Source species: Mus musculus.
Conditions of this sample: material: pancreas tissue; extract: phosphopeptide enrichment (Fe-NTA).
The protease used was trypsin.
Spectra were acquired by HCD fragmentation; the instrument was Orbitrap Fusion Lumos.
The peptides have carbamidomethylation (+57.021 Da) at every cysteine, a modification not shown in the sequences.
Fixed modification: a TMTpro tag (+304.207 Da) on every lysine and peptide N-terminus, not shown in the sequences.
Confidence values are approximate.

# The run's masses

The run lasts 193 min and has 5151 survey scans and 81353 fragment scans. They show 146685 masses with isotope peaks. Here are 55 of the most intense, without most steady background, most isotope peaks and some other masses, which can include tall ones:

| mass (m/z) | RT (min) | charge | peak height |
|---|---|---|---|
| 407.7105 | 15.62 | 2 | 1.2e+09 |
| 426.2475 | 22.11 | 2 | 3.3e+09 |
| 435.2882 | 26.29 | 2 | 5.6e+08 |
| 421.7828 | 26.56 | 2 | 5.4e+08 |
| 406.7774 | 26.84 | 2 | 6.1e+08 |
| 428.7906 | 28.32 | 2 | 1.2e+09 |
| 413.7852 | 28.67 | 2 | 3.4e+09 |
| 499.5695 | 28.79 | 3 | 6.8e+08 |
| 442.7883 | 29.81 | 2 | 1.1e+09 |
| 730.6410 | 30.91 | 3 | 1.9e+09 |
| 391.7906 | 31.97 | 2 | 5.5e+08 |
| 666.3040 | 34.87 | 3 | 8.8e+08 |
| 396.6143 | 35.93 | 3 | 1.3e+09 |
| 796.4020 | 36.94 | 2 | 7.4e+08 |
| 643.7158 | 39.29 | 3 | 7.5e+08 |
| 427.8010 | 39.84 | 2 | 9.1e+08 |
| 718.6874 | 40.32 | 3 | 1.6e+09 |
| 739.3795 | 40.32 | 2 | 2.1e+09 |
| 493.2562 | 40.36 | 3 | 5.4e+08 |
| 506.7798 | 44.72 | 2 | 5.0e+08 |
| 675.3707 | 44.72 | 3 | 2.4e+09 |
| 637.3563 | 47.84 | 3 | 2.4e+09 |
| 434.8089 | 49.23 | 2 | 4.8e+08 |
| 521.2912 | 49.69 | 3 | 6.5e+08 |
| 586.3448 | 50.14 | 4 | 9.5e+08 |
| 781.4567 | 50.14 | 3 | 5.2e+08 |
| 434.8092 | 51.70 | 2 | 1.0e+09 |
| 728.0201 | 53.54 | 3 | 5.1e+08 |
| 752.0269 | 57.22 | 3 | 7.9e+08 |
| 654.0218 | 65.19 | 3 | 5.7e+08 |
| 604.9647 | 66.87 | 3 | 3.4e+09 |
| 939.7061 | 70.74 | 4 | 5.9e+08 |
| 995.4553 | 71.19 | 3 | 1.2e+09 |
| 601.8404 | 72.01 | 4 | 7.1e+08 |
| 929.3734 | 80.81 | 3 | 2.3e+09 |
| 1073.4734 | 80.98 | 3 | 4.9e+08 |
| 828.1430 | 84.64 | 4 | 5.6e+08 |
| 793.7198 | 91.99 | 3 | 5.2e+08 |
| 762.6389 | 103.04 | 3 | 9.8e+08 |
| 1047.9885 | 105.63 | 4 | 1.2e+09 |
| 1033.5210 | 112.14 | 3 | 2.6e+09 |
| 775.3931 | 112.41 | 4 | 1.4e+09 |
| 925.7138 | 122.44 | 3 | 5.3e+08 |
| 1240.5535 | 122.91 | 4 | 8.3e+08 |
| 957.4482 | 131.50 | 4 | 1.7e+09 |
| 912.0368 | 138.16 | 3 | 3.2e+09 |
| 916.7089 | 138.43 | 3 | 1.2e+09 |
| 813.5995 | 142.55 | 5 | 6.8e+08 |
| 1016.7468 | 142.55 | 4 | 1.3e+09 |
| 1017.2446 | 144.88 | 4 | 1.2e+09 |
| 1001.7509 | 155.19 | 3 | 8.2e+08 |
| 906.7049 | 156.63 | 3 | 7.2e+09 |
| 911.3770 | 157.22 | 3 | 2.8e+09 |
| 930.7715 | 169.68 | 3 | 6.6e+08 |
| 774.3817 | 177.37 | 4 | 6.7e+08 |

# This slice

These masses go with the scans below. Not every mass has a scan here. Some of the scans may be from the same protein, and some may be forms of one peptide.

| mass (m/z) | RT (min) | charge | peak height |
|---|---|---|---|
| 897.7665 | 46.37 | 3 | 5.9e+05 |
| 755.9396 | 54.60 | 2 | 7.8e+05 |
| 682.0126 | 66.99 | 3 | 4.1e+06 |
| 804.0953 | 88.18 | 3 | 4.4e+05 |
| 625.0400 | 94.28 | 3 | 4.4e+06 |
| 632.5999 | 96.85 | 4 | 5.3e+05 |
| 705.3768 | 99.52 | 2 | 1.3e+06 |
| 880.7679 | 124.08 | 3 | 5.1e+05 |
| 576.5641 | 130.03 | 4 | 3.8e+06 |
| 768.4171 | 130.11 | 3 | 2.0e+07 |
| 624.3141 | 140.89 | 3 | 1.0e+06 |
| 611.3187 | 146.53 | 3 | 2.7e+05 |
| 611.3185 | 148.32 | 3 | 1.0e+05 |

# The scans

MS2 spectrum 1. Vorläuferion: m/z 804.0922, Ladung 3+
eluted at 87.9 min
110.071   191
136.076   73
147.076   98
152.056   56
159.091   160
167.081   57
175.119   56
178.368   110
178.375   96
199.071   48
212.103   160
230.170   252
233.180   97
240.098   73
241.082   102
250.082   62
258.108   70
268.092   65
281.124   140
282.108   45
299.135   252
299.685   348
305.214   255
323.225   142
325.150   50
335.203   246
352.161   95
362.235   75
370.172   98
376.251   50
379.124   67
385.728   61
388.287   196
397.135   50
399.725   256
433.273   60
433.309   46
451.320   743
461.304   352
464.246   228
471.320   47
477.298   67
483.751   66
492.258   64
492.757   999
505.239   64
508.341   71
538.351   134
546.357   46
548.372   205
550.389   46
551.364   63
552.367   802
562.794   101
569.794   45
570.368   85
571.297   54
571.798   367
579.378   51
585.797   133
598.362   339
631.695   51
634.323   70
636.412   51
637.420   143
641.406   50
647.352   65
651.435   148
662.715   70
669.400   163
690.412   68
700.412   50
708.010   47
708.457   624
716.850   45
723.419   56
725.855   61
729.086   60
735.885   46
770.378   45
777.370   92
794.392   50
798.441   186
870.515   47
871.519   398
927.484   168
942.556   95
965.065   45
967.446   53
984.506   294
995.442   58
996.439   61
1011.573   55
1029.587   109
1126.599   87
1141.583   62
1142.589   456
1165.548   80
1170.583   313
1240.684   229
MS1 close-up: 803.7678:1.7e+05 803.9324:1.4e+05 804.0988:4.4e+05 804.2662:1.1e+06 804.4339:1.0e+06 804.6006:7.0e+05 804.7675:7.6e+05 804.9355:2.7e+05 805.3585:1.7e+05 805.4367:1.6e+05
What each peak is: imm(H) 110.07 | imm(Y) 136.08 | imm(W) 159.09 | int(PN) 212.10 | int(PNS-H2O) 281.12 | int(PNS) 299.14 | b3++ 299.69 | tag ion 305.21 | b4++ 335.20 | b1 362.24 | int(PNSA) 370.17 | b5++ 399.73 | a2 433.31 | y1 451.32 | b2 461.30 | b6++ 464.25 | b7-H2O++ 483.75 | b7++ 492.76 | y2 552.37 | a3 570.37 | b8++ 585.80 | b3 598.36 | b9++ 634.32 | a4 641.41 | y3 651.44 | b4 669.40 | y4 708.46 | b11-H2O++ 725.86 | b12++ 770.38 | b5 798.44 | y5 871.52 | b6 927.48 | y6 942.56 | b7 984.51 | y7-H2O 1011.57 | y7 1029.59 | y8-NH3 1126.60 | a8 1142.59 | b8 1170.58 | y9 1240.68
Likeliest peptide: GVHAEEGWPNSAYGVTK
Conf.: 99%
Protein: Carbonyl reductase [NADPH] 1 (Cbr1, P48758)

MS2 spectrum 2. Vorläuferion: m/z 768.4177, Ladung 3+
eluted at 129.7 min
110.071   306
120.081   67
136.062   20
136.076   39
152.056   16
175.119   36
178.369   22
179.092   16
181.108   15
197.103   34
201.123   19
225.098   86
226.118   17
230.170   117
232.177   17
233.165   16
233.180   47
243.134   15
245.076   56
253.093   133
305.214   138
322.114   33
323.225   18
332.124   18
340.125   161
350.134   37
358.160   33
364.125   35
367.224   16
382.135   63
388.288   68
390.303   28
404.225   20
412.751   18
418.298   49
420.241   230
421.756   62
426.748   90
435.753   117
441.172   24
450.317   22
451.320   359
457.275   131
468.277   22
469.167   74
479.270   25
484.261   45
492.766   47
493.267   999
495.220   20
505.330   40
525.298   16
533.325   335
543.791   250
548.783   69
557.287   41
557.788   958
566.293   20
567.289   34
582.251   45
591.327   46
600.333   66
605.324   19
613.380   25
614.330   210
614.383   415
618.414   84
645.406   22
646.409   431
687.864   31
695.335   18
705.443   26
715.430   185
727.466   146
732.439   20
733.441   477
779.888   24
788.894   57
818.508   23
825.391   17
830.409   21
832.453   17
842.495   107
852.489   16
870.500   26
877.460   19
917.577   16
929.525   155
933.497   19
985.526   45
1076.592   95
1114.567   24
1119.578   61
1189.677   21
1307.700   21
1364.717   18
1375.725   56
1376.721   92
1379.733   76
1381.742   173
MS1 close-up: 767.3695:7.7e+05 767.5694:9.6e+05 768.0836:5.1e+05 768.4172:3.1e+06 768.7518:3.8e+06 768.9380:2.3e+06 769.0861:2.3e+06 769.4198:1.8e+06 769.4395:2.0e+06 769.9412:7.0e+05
What each peak is: imm(H) 110.07 | imm(F) 120.08 | imm(Y) 136.08 | int(SH-CO) 197.10 | int(IS) 201.12 | int(SH) 225.10 | int(EL) 243.13 | int(DE) 245.08 | int(HD) 253.09 | tag ion 305.21 | int(SHD-H2O) 322.11 | int(FSD-H2O) 332.12 | int(SHD) 340.13 | int(FSD) 350.13 | int(DEL) 358.16 | int(HDE-H2O) 364.13 | int(HDE) 382.14 | b1 420.24 | b5-H2O++ 426.75 | b5++ 435.75 | y1 451.32 | int(SHDE) 469.17 | b6-H2O++ 484.26 | b6++ 493.27 | int(HDEL) 495.22 | a2 505.33 | b2 533.33 | b7-H2O++ 548.78 | b7++ 557.79 | b8-H2O++ 605.32 | b8++ 614.33 | y2 614.38 | a3 618.41 | b3 646.41 | b9++ 687.86 | a4 705.44 | b4-H2O 715.43 | y3 727.47 | b4 733.44 | b11-H2O++ 779.89 | b11++ 788.89 | y4 842.50 | b5-H2O 852.49 | b5 870.50 | y5 929.53 | y13-H2O++ 933.50 | b6 985.53 | y6 1076.59 | b7 1114.57 | y7 1189.68
Likeliest peptide: DLISHDELFSDIYK
Conf.: 99%
Protein: Translationally-controlled tumor protein (Tpt1, P63028)
Probable second peptide in the scan: LWTLVSEQTR (2+), giving y1 175.12 | y3 404.23 | b4 818.51 | y7 832.45 | b5 917.58 | y9 1119.58

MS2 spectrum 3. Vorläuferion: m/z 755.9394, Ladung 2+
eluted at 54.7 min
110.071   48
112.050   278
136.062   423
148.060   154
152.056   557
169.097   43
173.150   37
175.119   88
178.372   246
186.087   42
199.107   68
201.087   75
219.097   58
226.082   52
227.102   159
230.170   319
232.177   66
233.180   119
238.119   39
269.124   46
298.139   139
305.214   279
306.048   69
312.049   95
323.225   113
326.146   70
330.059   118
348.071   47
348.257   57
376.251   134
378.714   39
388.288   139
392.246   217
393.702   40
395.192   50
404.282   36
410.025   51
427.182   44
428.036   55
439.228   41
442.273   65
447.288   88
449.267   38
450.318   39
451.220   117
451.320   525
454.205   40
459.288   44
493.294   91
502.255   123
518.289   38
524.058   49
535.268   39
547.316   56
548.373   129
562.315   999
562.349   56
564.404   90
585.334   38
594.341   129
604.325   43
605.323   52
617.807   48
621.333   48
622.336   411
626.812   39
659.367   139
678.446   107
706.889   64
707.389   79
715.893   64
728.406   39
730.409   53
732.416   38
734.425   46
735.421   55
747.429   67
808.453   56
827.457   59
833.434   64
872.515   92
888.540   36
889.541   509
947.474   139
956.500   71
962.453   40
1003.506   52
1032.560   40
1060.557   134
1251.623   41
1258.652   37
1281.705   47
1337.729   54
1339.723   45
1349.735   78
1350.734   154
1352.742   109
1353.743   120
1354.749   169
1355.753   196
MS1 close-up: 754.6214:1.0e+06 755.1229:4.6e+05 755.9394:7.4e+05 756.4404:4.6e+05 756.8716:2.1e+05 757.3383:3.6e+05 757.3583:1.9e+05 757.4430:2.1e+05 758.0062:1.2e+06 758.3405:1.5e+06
What each peak is: tag ion 305.21 | int(PNN) 326.15 | b1 392.25 | int(PNNL) 439.23 | y1 451.32 | b2 493.29 | y2 564.40 | a3 594.34 | b3-H2O 604.33 | b3 622.34 | y3 678.45 | prec-NH3++ 747.43 | b5 833.43 | y5-NH3 872.52 | y5 889.54 | b6 947.47 | a7 1032.56 | b7 1060.56
Likeliest peptide: STEPNNLK
Conf.: 99%
Protein: Large ribosomal subunit protein eL28 (Rpl28, P41105)

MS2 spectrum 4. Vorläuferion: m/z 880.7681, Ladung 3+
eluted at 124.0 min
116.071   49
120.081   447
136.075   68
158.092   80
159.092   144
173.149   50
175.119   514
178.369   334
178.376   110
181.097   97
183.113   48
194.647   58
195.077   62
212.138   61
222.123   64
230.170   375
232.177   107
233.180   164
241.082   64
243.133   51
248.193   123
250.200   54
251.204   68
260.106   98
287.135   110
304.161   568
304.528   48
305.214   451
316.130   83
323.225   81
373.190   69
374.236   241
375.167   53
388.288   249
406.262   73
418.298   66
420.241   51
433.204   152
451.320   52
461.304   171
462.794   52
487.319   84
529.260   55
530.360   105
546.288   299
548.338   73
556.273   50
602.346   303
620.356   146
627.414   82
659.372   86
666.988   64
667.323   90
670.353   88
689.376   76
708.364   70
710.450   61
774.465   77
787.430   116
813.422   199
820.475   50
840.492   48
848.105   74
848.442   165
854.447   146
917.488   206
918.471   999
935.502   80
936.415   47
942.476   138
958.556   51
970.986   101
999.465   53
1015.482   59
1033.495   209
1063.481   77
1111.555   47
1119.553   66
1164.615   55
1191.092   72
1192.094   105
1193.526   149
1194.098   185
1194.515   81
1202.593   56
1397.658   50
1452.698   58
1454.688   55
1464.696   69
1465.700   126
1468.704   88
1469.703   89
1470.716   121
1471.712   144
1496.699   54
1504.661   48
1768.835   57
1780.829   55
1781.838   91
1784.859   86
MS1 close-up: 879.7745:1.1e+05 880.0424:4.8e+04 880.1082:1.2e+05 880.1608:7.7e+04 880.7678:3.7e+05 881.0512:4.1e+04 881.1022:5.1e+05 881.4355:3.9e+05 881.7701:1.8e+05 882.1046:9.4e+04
What each peak is: y1-NH3 158.09 | y1 175.12 | y2-NH3 287.14 | y2 304.16 | tag ion 305.21 | int(MQI) 373.19 | y3 433.20 | b2-H3PO4 487.32 | y4-NH3 529.26 | y4 546.29 | b3-H3PO4 602.35 | y5 659.37 | b4-H3PO4 689.38 | int(DKC) 708.36 | y6 787.43 | y10++ 813.42 | prec-H3PO4+++ 848.11 | prec-H3PO4+++ 13C 848.44 | b6-H3PO4 917.49 | y7 918.47 | b11-H3PO4++ 942.48 | y13++ 970.99 | y8 1033.50 | y9 1193.53
Likeliest peptide: S(ph)LDSLDKCDMQILEER
Conf.: 85%
Other candidates: SLDS(ph)LDKCDMQILEER 15%
Protein: Protein furry homolog (Fry, E9Q8I9)

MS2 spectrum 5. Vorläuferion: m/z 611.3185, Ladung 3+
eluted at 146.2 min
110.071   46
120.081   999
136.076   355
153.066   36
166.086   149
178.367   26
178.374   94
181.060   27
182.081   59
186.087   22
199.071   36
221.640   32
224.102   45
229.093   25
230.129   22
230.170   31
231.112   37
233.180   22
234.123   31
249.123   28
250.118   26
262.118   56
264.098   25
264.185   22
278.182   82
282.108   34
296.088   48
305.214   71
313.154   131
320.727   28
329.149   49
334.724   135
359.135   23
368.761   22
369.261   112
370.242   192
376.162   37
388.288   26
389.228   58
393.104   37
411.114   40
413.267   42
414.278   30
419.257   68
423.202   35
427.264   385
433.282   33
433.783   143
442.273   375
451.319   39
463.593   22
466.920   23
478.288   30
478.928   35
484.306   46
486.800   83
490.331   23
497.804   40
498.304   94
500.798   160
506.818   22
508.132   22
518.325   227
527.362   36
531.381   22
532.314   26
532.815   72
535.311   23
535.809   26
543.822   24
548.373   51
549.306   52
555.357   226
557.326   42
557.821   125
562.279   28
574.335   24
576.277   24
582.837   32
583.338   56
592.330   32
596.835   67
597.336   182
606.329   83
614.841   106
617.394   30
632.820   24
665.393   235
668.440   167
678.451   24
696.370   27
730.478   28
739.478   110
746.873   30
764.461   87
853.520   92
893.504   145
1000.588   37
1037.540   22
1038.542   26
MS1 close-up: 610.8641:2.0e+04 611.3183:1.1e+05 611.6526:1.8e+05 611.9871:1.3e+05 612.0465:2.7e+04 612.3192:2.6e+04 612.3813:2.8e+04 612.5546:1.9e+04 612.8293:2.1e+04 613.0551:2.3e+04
What each peak is: imm(H) 110.07 | imm(F) 120.08 | imm(Y) 136.08 | y1 166.09 | int(AN) 186.09 | b1++ 221.64 | int(NN) 229.09 | int(NF-CO) 234.12 | int(NF) 262.12 | b2++ 278.18 | tag ion 305.21 | y2 313.15 | b3++ 334.72 | b4++ 370.24 | int(NFN) 376.16 | a1 414.28 | y3-H2O 423.20 | b5++ 427.26 | b1 442.27 | b6++ 500.80 | a2 527.36 | b7-NH3++ 549.31 | b2 555.36 | b7++ 557.82 | b8-NH3++ 606.33 | b8++ 614.84 | b3 668.44 | b9++ 696.37 | b4 739.48 | b5 853.52 | b6 1000.59
Likeliest peptide: HILANFNNYQFF
Conf.: 99%
Protein: Translationally-controlled tumor protein (Tpt1, P63028)

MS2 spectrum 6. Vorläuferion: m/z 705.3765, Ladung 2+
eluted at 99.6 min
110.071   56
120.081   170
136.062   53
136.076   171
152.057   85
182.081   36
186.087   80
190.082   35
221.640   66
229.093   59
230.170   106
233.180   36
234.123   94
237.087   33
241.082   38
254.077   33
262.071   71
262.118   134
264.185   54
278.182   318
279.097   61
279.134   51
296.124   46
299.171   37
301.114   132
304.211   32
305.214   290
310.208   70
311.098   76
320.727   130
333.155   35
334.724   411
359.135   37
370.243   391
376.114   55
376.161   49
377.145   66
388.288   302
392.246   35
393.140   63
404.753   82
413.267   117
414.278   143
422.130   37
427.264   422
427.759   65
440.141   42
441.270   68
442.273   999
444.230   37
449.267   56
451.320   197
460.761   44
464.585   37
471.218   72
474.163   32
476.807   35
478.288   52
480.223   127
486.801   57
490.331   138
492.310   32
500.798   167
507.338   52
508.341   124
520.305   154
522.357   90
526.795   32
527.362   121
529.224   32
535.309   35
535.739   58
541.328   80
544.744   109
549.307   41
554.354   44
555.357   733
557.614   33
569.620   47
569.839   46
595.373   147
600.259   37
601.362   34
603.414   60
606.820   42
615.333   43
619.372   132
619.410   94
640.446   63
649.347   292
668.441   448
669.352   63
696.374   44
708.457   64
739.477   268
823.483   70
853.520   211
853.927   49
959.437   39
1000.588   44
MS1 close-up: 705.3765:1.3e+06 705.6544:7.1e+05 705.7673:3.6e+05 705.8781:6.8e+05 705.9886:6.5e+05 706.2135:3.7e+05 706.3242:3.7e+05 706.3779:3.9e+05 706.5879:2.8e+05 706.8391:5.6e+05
Relative to scan 5, the neutral mass is about 422.20 Da lighter. Recurring here: scan 5's b2, b3, b4, b4++, b5, b5++, b6 and b6++.
What each peak is: imm(H) 110.07 | imm(F) 120.08 | imm(Y) 136.08 | y1 182.08 | int(AN) 186.09 | int(NN) 229.09 | int(NF-CO) 234.12 | int(NF) 262.12 | y2-NH3 279.10 | y2 296.12 | int(LAN) 299.17 | tag ion 305.21 | int(ANF) 333.16 | b4++ 370.24 | int(NFN) 376.16 | y3-NH3 393.14 | a1 414.28 | b5++ 427.26 | b1 442.27 | b6++ 500.80 | a2 527.36 | b7-NH3++ 549.31 | b2 555.36 | a3 640.45 | b3 668.44 | prec-H2O++ 696.37 | b4 739.48 | b5 853.52 | b6 1000.59
Likeliest peptide: HILANFNNY
Conf.: 99%
Protein: Translationally-controlled tumor protein (Tpt1, P63028)

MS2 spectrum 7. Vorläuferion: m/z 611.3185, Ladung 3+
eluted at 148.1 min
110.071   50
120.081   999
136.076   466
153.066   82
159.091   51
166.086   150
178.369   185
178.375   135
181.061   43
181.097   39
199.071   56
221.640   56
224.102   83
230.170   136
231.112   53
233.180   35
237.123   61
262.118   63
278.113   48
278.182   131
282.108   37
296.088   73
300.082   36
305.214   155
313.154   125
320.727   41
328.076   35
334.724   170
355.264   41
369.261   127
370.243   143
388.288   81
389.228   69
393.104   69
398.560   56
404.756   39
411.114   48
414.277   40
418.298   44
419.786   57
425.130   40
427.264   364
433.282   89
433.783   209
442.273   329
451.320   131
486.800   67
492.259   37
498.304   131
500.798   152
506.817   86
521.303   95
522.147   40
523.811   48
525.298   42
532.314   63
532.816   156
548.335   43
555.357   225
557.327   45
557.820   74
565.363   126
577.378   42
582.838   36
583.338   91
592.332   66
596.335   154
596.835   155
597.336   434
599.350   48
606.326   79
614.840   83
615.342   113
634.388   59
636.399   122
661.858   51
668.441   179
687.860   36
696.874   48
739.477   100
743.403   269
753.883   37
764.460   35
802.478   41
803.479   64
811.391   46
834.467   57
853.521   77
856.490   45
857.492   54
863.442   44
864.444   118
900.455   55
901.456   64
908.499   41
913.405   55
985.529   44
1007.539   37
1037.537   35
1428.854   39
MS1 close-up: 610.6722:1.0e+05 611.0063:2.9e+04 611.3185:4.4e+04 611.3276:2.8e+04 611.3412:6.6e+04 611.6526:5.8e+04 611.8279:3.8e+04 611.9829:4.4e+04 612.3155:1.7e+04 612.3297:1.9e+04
The same precursor as scan 5, but 2 min later. Recurring here: scan 5's b4++, b5, b5++, b6++, b7++, b8++, y1 and y2.
What each peak is: imm(H) 110.07 | imm(F) 120.08 | imm(Y) 136.08 | y1 166.09 | b1++ 221.64 | b2++ 278.18 | tag ion 305.21 | y2 313.15 | b3++ 334.72 | b4++ 370.24 | a1 414.28 | b5++ 427.26 | b1 442.27 | b6++ 500.80 | b2 555.36 | b7++ 557.82 | b8-NH3++ 606.33 | b8++ 614.84 | b8++ 13C 615.34 | b3 668.44 | b9-NH3++ 687.86 | b4 739.48 | b5 853.52
Likeliest peptide: HILANFNNYQFF
Conf.: 99%
Protein: Translationally-controlled tumor protein (Tpt1, P63028)

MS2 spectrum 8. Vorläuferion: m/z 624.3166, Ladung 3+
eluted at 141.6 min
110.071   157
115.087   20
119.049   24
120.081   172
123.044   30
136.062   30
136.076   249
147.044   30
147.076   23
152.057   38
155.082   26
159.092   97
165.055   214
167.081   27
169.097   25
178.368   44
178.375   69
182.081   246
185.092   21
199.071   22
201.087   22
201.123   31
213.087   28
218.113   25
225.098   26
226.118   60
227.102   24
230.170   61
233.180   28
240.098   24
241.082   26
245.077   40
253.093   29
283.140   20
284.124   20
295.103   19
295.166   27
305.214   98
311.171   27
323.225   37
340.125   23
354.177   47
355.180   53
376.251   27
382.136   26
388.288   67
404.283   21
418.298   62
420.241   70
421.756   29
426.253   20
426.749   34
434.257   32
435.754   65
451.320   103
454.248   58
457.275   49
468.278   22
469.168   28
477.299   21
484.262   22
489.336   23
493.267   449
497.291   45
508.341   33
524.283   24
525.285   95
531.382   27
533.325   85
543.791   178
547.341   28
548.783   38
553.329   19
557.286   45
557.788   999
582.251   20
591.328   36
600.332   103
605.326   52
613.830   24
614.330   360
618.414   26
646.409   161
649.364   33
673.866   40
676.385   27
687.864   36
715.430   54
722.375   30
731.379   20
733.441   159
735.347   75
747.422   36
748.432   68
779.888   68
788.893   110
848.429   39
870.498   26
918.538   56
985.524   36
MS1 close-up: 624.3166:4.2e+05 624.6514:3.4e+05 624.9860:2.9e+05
Against scan 2, the neutral mass is about 432.30 Da lighter. Recurring here: scan 2's b5, b5++, b6, b6++, b7++, b8++, b9++ and b11++. Shifted by that mass: scan 2's y2 to 182.08 (y1 here), y3 to 295.17 (y2 here).
What each peak is: imm(H) 110.07 | imm(F) 120.08 | imm(Y) 136.08 | y1 182.08 | int(IS) 201.12 | int(SH) 225.10 | int(DE) 245.08 | int(HD) 253.09 | y2 295.17 | tag ion 305.21 | int(SHD) 340.13 | int(HDE) 382.14 | b1 420.24 | b5-H2O++ 426.75 | b5++ 435.75 | int(SHDE) 469.17 | b6-H2O++ 484.26 | b6++ 493.27 | b2 533.33 | b7-H2O++ 548.78 | b7++ 557.79 | b8-H2O++ 605.33 | b8++ 614.33 | a3 618.41 | b3 646.41 | b9++ 687.86 | b4-H2O 715.43 | b10-H2O++ 722.38 | b10++ 731.38 | b4 733.44 | b11-H2O++ 779.89 | b11++ 788.89 | b5 870.50 | b6 985.52
Likeliest peptide: DLISHDELFSDIY
Conf.: 99%
Protein: Translationally-controlled tumor protein (Tpt1, P63028)

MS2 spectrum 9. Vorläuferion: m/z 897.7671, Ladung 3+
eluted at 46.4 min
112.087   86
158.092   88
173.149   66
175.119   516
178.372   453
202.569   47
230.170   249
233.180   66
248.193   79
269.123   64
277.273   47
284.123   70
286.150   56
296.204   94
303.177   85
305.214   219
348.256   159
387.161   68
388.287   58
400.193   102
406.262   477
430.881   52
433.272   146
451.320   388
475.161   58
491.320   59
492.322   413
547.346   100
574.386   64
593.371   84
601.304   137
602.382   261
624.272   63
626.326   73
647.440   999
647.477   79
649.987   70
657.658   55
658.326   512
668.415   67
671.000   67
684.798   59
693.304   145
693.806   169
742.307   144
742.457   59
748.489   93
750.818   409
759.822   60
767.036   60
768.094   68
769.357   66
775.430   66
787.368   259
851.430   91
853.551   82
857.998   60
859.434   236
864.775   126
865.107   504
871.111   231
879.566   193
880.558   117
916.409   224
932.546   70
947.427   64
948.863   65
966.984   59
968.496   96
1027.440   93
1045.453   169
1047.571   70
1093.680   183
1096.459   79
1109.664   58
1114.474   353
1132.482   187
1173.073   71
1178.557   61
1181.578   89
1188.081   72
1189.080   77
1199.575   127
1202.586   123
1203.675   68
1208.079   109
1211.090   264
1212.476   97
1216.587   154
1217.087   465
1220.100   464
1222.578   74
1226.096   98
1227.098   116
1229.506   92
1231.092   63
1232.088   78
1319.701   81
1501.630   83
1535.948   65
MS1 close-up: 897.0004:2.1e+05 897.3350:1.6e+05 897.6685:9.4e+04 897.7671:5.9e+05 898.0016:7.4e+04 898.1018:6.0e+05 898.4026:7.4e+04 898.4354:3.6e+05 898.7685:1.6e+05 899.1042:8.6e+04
What each peak is: imm(R-NH3) 112.09 | y1-NH3 158.09 | y1 175.12 | int(EGP) 284.12 | y2-NH3 286.15 | y2 303.18 | tag ion 305.21 | int(DDR) 387.16 | y3-NH3 400.19 | b1 433.27 | b4++ 547.35 | y5 601.30 | y6 658.33 | y12-H3PO4++ 693.30 | y12-H3PO4++ 13C 693.81 | y13-H3PO4++ 750.82 | y7-H2O 769.36 | y7 787.37 | prec-H3PO4+++ 865.11 | y8 916.41 | b11-H3PO4++ 968.50 | y9-H2O 1027.44 | y9 1045.45 | b4 1093.68 | y10-H3PO4 1114.47 | y11-H3PO4 1229.51
Likeliest peptide: QKIDDRDS(ph)EEEGPSNQR
Conf.: 99%
Protein: ATP-dependent RNA helicase DDX54 (Ddx54, Q8K4L0)

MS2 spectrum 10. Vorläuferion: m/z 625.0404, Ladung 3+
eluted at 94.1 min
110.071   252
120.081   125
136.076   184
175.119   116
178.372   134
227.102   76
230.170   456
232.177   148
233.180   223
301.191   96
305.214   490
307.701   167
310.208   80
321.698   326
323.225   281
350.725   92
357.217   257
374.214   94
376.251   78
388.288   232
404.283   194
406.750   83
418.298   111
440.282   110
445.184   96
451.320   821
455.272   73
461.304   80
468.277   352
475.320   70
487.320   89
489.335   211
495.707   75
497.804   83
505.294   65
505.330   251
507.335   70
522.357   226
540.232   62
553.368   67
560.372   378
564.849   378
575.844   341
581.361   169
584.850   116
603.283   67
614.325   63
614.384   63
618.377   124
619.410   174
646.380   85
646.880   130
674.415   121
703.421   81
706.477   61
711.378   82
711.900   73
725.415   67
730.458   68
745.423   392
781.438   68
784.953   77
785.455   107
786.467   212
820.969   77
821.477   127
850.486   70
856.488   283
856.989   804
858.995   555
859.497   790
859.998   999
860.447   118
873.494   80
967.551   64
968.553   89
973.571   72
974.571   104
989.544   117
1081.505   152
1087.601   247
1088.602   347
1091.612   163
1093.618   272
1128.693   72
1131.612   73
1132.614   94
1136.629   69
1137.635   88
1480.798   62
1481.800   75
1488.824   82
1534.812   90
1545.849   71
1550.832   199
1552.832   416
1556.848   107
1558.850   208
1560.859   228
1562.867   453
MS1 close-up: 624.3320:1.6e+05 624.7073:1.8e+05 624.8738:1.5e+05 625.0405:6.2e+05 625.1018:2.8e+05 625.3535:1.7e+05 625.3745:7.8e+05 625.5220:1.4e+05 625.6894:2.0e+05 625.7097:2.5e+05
What each peak is: imm(Y) 136.08 | tag ion 305.21 | a1 440.28 | y1 451.32 | b1 468.28 | b3++ 507.34 | a2 553.37 | b4++ 564.85 | b2 581.36 | b5++ 646.38 | y5++ 646.88 | y6++ 703.42 | b6++ 711.90 | y3 745.42 | y4 860.45 | b4 1128.69
Likeliest peptide: YIKDYMK
Conf.: 99%
Protein: Translationally-controlled tumor protein (Tpt1, P63028)

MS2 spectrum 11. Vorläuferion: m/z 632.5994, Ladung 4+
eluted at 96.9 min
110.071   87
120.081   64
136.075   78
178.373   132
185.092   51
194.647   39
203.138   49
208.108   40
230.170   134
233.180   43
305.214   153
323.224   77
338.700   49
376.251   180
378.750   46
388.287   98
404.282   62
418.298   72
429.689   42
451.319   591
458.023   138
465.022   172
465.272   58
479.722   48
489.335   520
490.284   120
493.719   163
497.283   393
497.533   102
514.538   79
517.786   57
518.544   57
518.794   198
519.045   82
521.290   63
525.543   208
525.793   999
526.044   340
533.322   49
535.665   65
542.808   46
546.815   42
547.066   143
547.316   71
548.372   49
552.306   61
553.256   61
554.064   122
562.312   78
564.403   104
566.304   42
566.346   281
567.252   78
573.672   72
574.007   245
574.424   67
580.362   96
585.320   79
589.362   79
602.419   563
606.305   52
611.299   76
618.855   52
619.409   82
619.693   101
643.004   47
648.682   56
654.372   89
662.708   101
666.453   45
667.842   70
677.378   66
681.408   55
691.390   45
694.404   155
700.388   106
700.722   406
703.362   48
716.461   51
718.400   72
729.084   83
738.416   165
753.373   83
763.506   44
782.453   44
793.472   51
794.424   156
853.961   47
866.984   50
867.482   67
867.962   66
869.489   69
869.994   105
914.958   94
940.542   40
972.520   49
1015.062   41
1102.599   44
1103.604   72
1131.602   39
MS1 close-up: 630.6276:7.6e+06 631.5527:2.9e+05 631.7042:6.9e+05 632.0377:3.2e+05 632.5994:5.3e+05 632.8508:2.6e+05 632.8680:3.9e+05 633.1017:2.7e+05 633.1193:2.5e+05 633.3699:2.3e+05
What each peak is: imm(H) 110.07 | imm(F) 120.08 | tag ion 305.21 | y3-H2O++ 338.70 | b1 376.25 | y1 451.32 | b2 489.34 | y6-H2O++ 525.79 | y2 566.35 | a3 574.42 | b3 602.42 | y3-NH3 677.38 | y3 694.40 | y4 793.47 | b13++ 794.42 | b14++ 867.96 | y14++ 914.96 | y5 940.54 | b16-H2O++ 972.52
Likeliest peptide: ALLPPDAEGPHGQFVQDK
Conf.: 99%
Protein: Carbonyl reductase [NADPH] 1 (Cbr1, P48758)

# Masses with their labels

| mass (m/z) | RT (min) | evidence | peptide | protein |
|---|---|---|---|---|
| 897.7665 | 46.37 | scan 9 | QKIDDRDS(ph)EEEGPSNQR | Ddx54 |
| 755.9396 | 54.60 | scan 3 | STEPNNLK | Rpl28 |
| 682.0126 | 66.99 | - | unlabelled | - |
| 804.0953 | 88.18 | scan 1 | GVHAEEGWPNSAYGVTK | Cbr1 |
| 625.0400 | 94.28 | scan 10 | YIKDYMK | Tpt1 |
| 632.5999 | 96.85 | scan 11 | ALLPPDAEGPHGQFVQDK | Cbr1 |
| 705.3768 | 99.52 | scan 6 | HILANFNNY | Tpt1 |
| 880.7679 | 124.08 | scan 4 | S(ph)LDSLDKCDMQILEER (site uncertain) | Fry |
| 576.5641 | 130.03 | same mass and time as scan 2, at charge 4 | DLISHDELFSDIYK | Tpt1 |
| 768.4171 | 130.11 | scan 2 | DLISHDELFSDIYK | Tpt1 |
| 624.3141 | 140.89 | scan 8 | DLISHDELFSDIY | Tpt1 |
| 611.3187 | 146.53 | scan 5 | HILANFNNYQFF | Tpt1 |
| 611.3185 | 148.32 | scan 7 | HILANFNNYQFF | Tpt1 |

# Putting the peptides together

- Scans 1 and 11: 2 peptides of Carbonyl reductase [NADPH] 1 (Cbr1, P48758). These scans cover residues 182-198 and 255-272 of its 277 residues.
- Scans 2, 5, 6, 7, 8 and 10: 5 peptides of Translationally-controlled tumor protein (Tpt1, P63028). These scans cover residues 6-19, 91-97 and 124-135 of its 172 residues.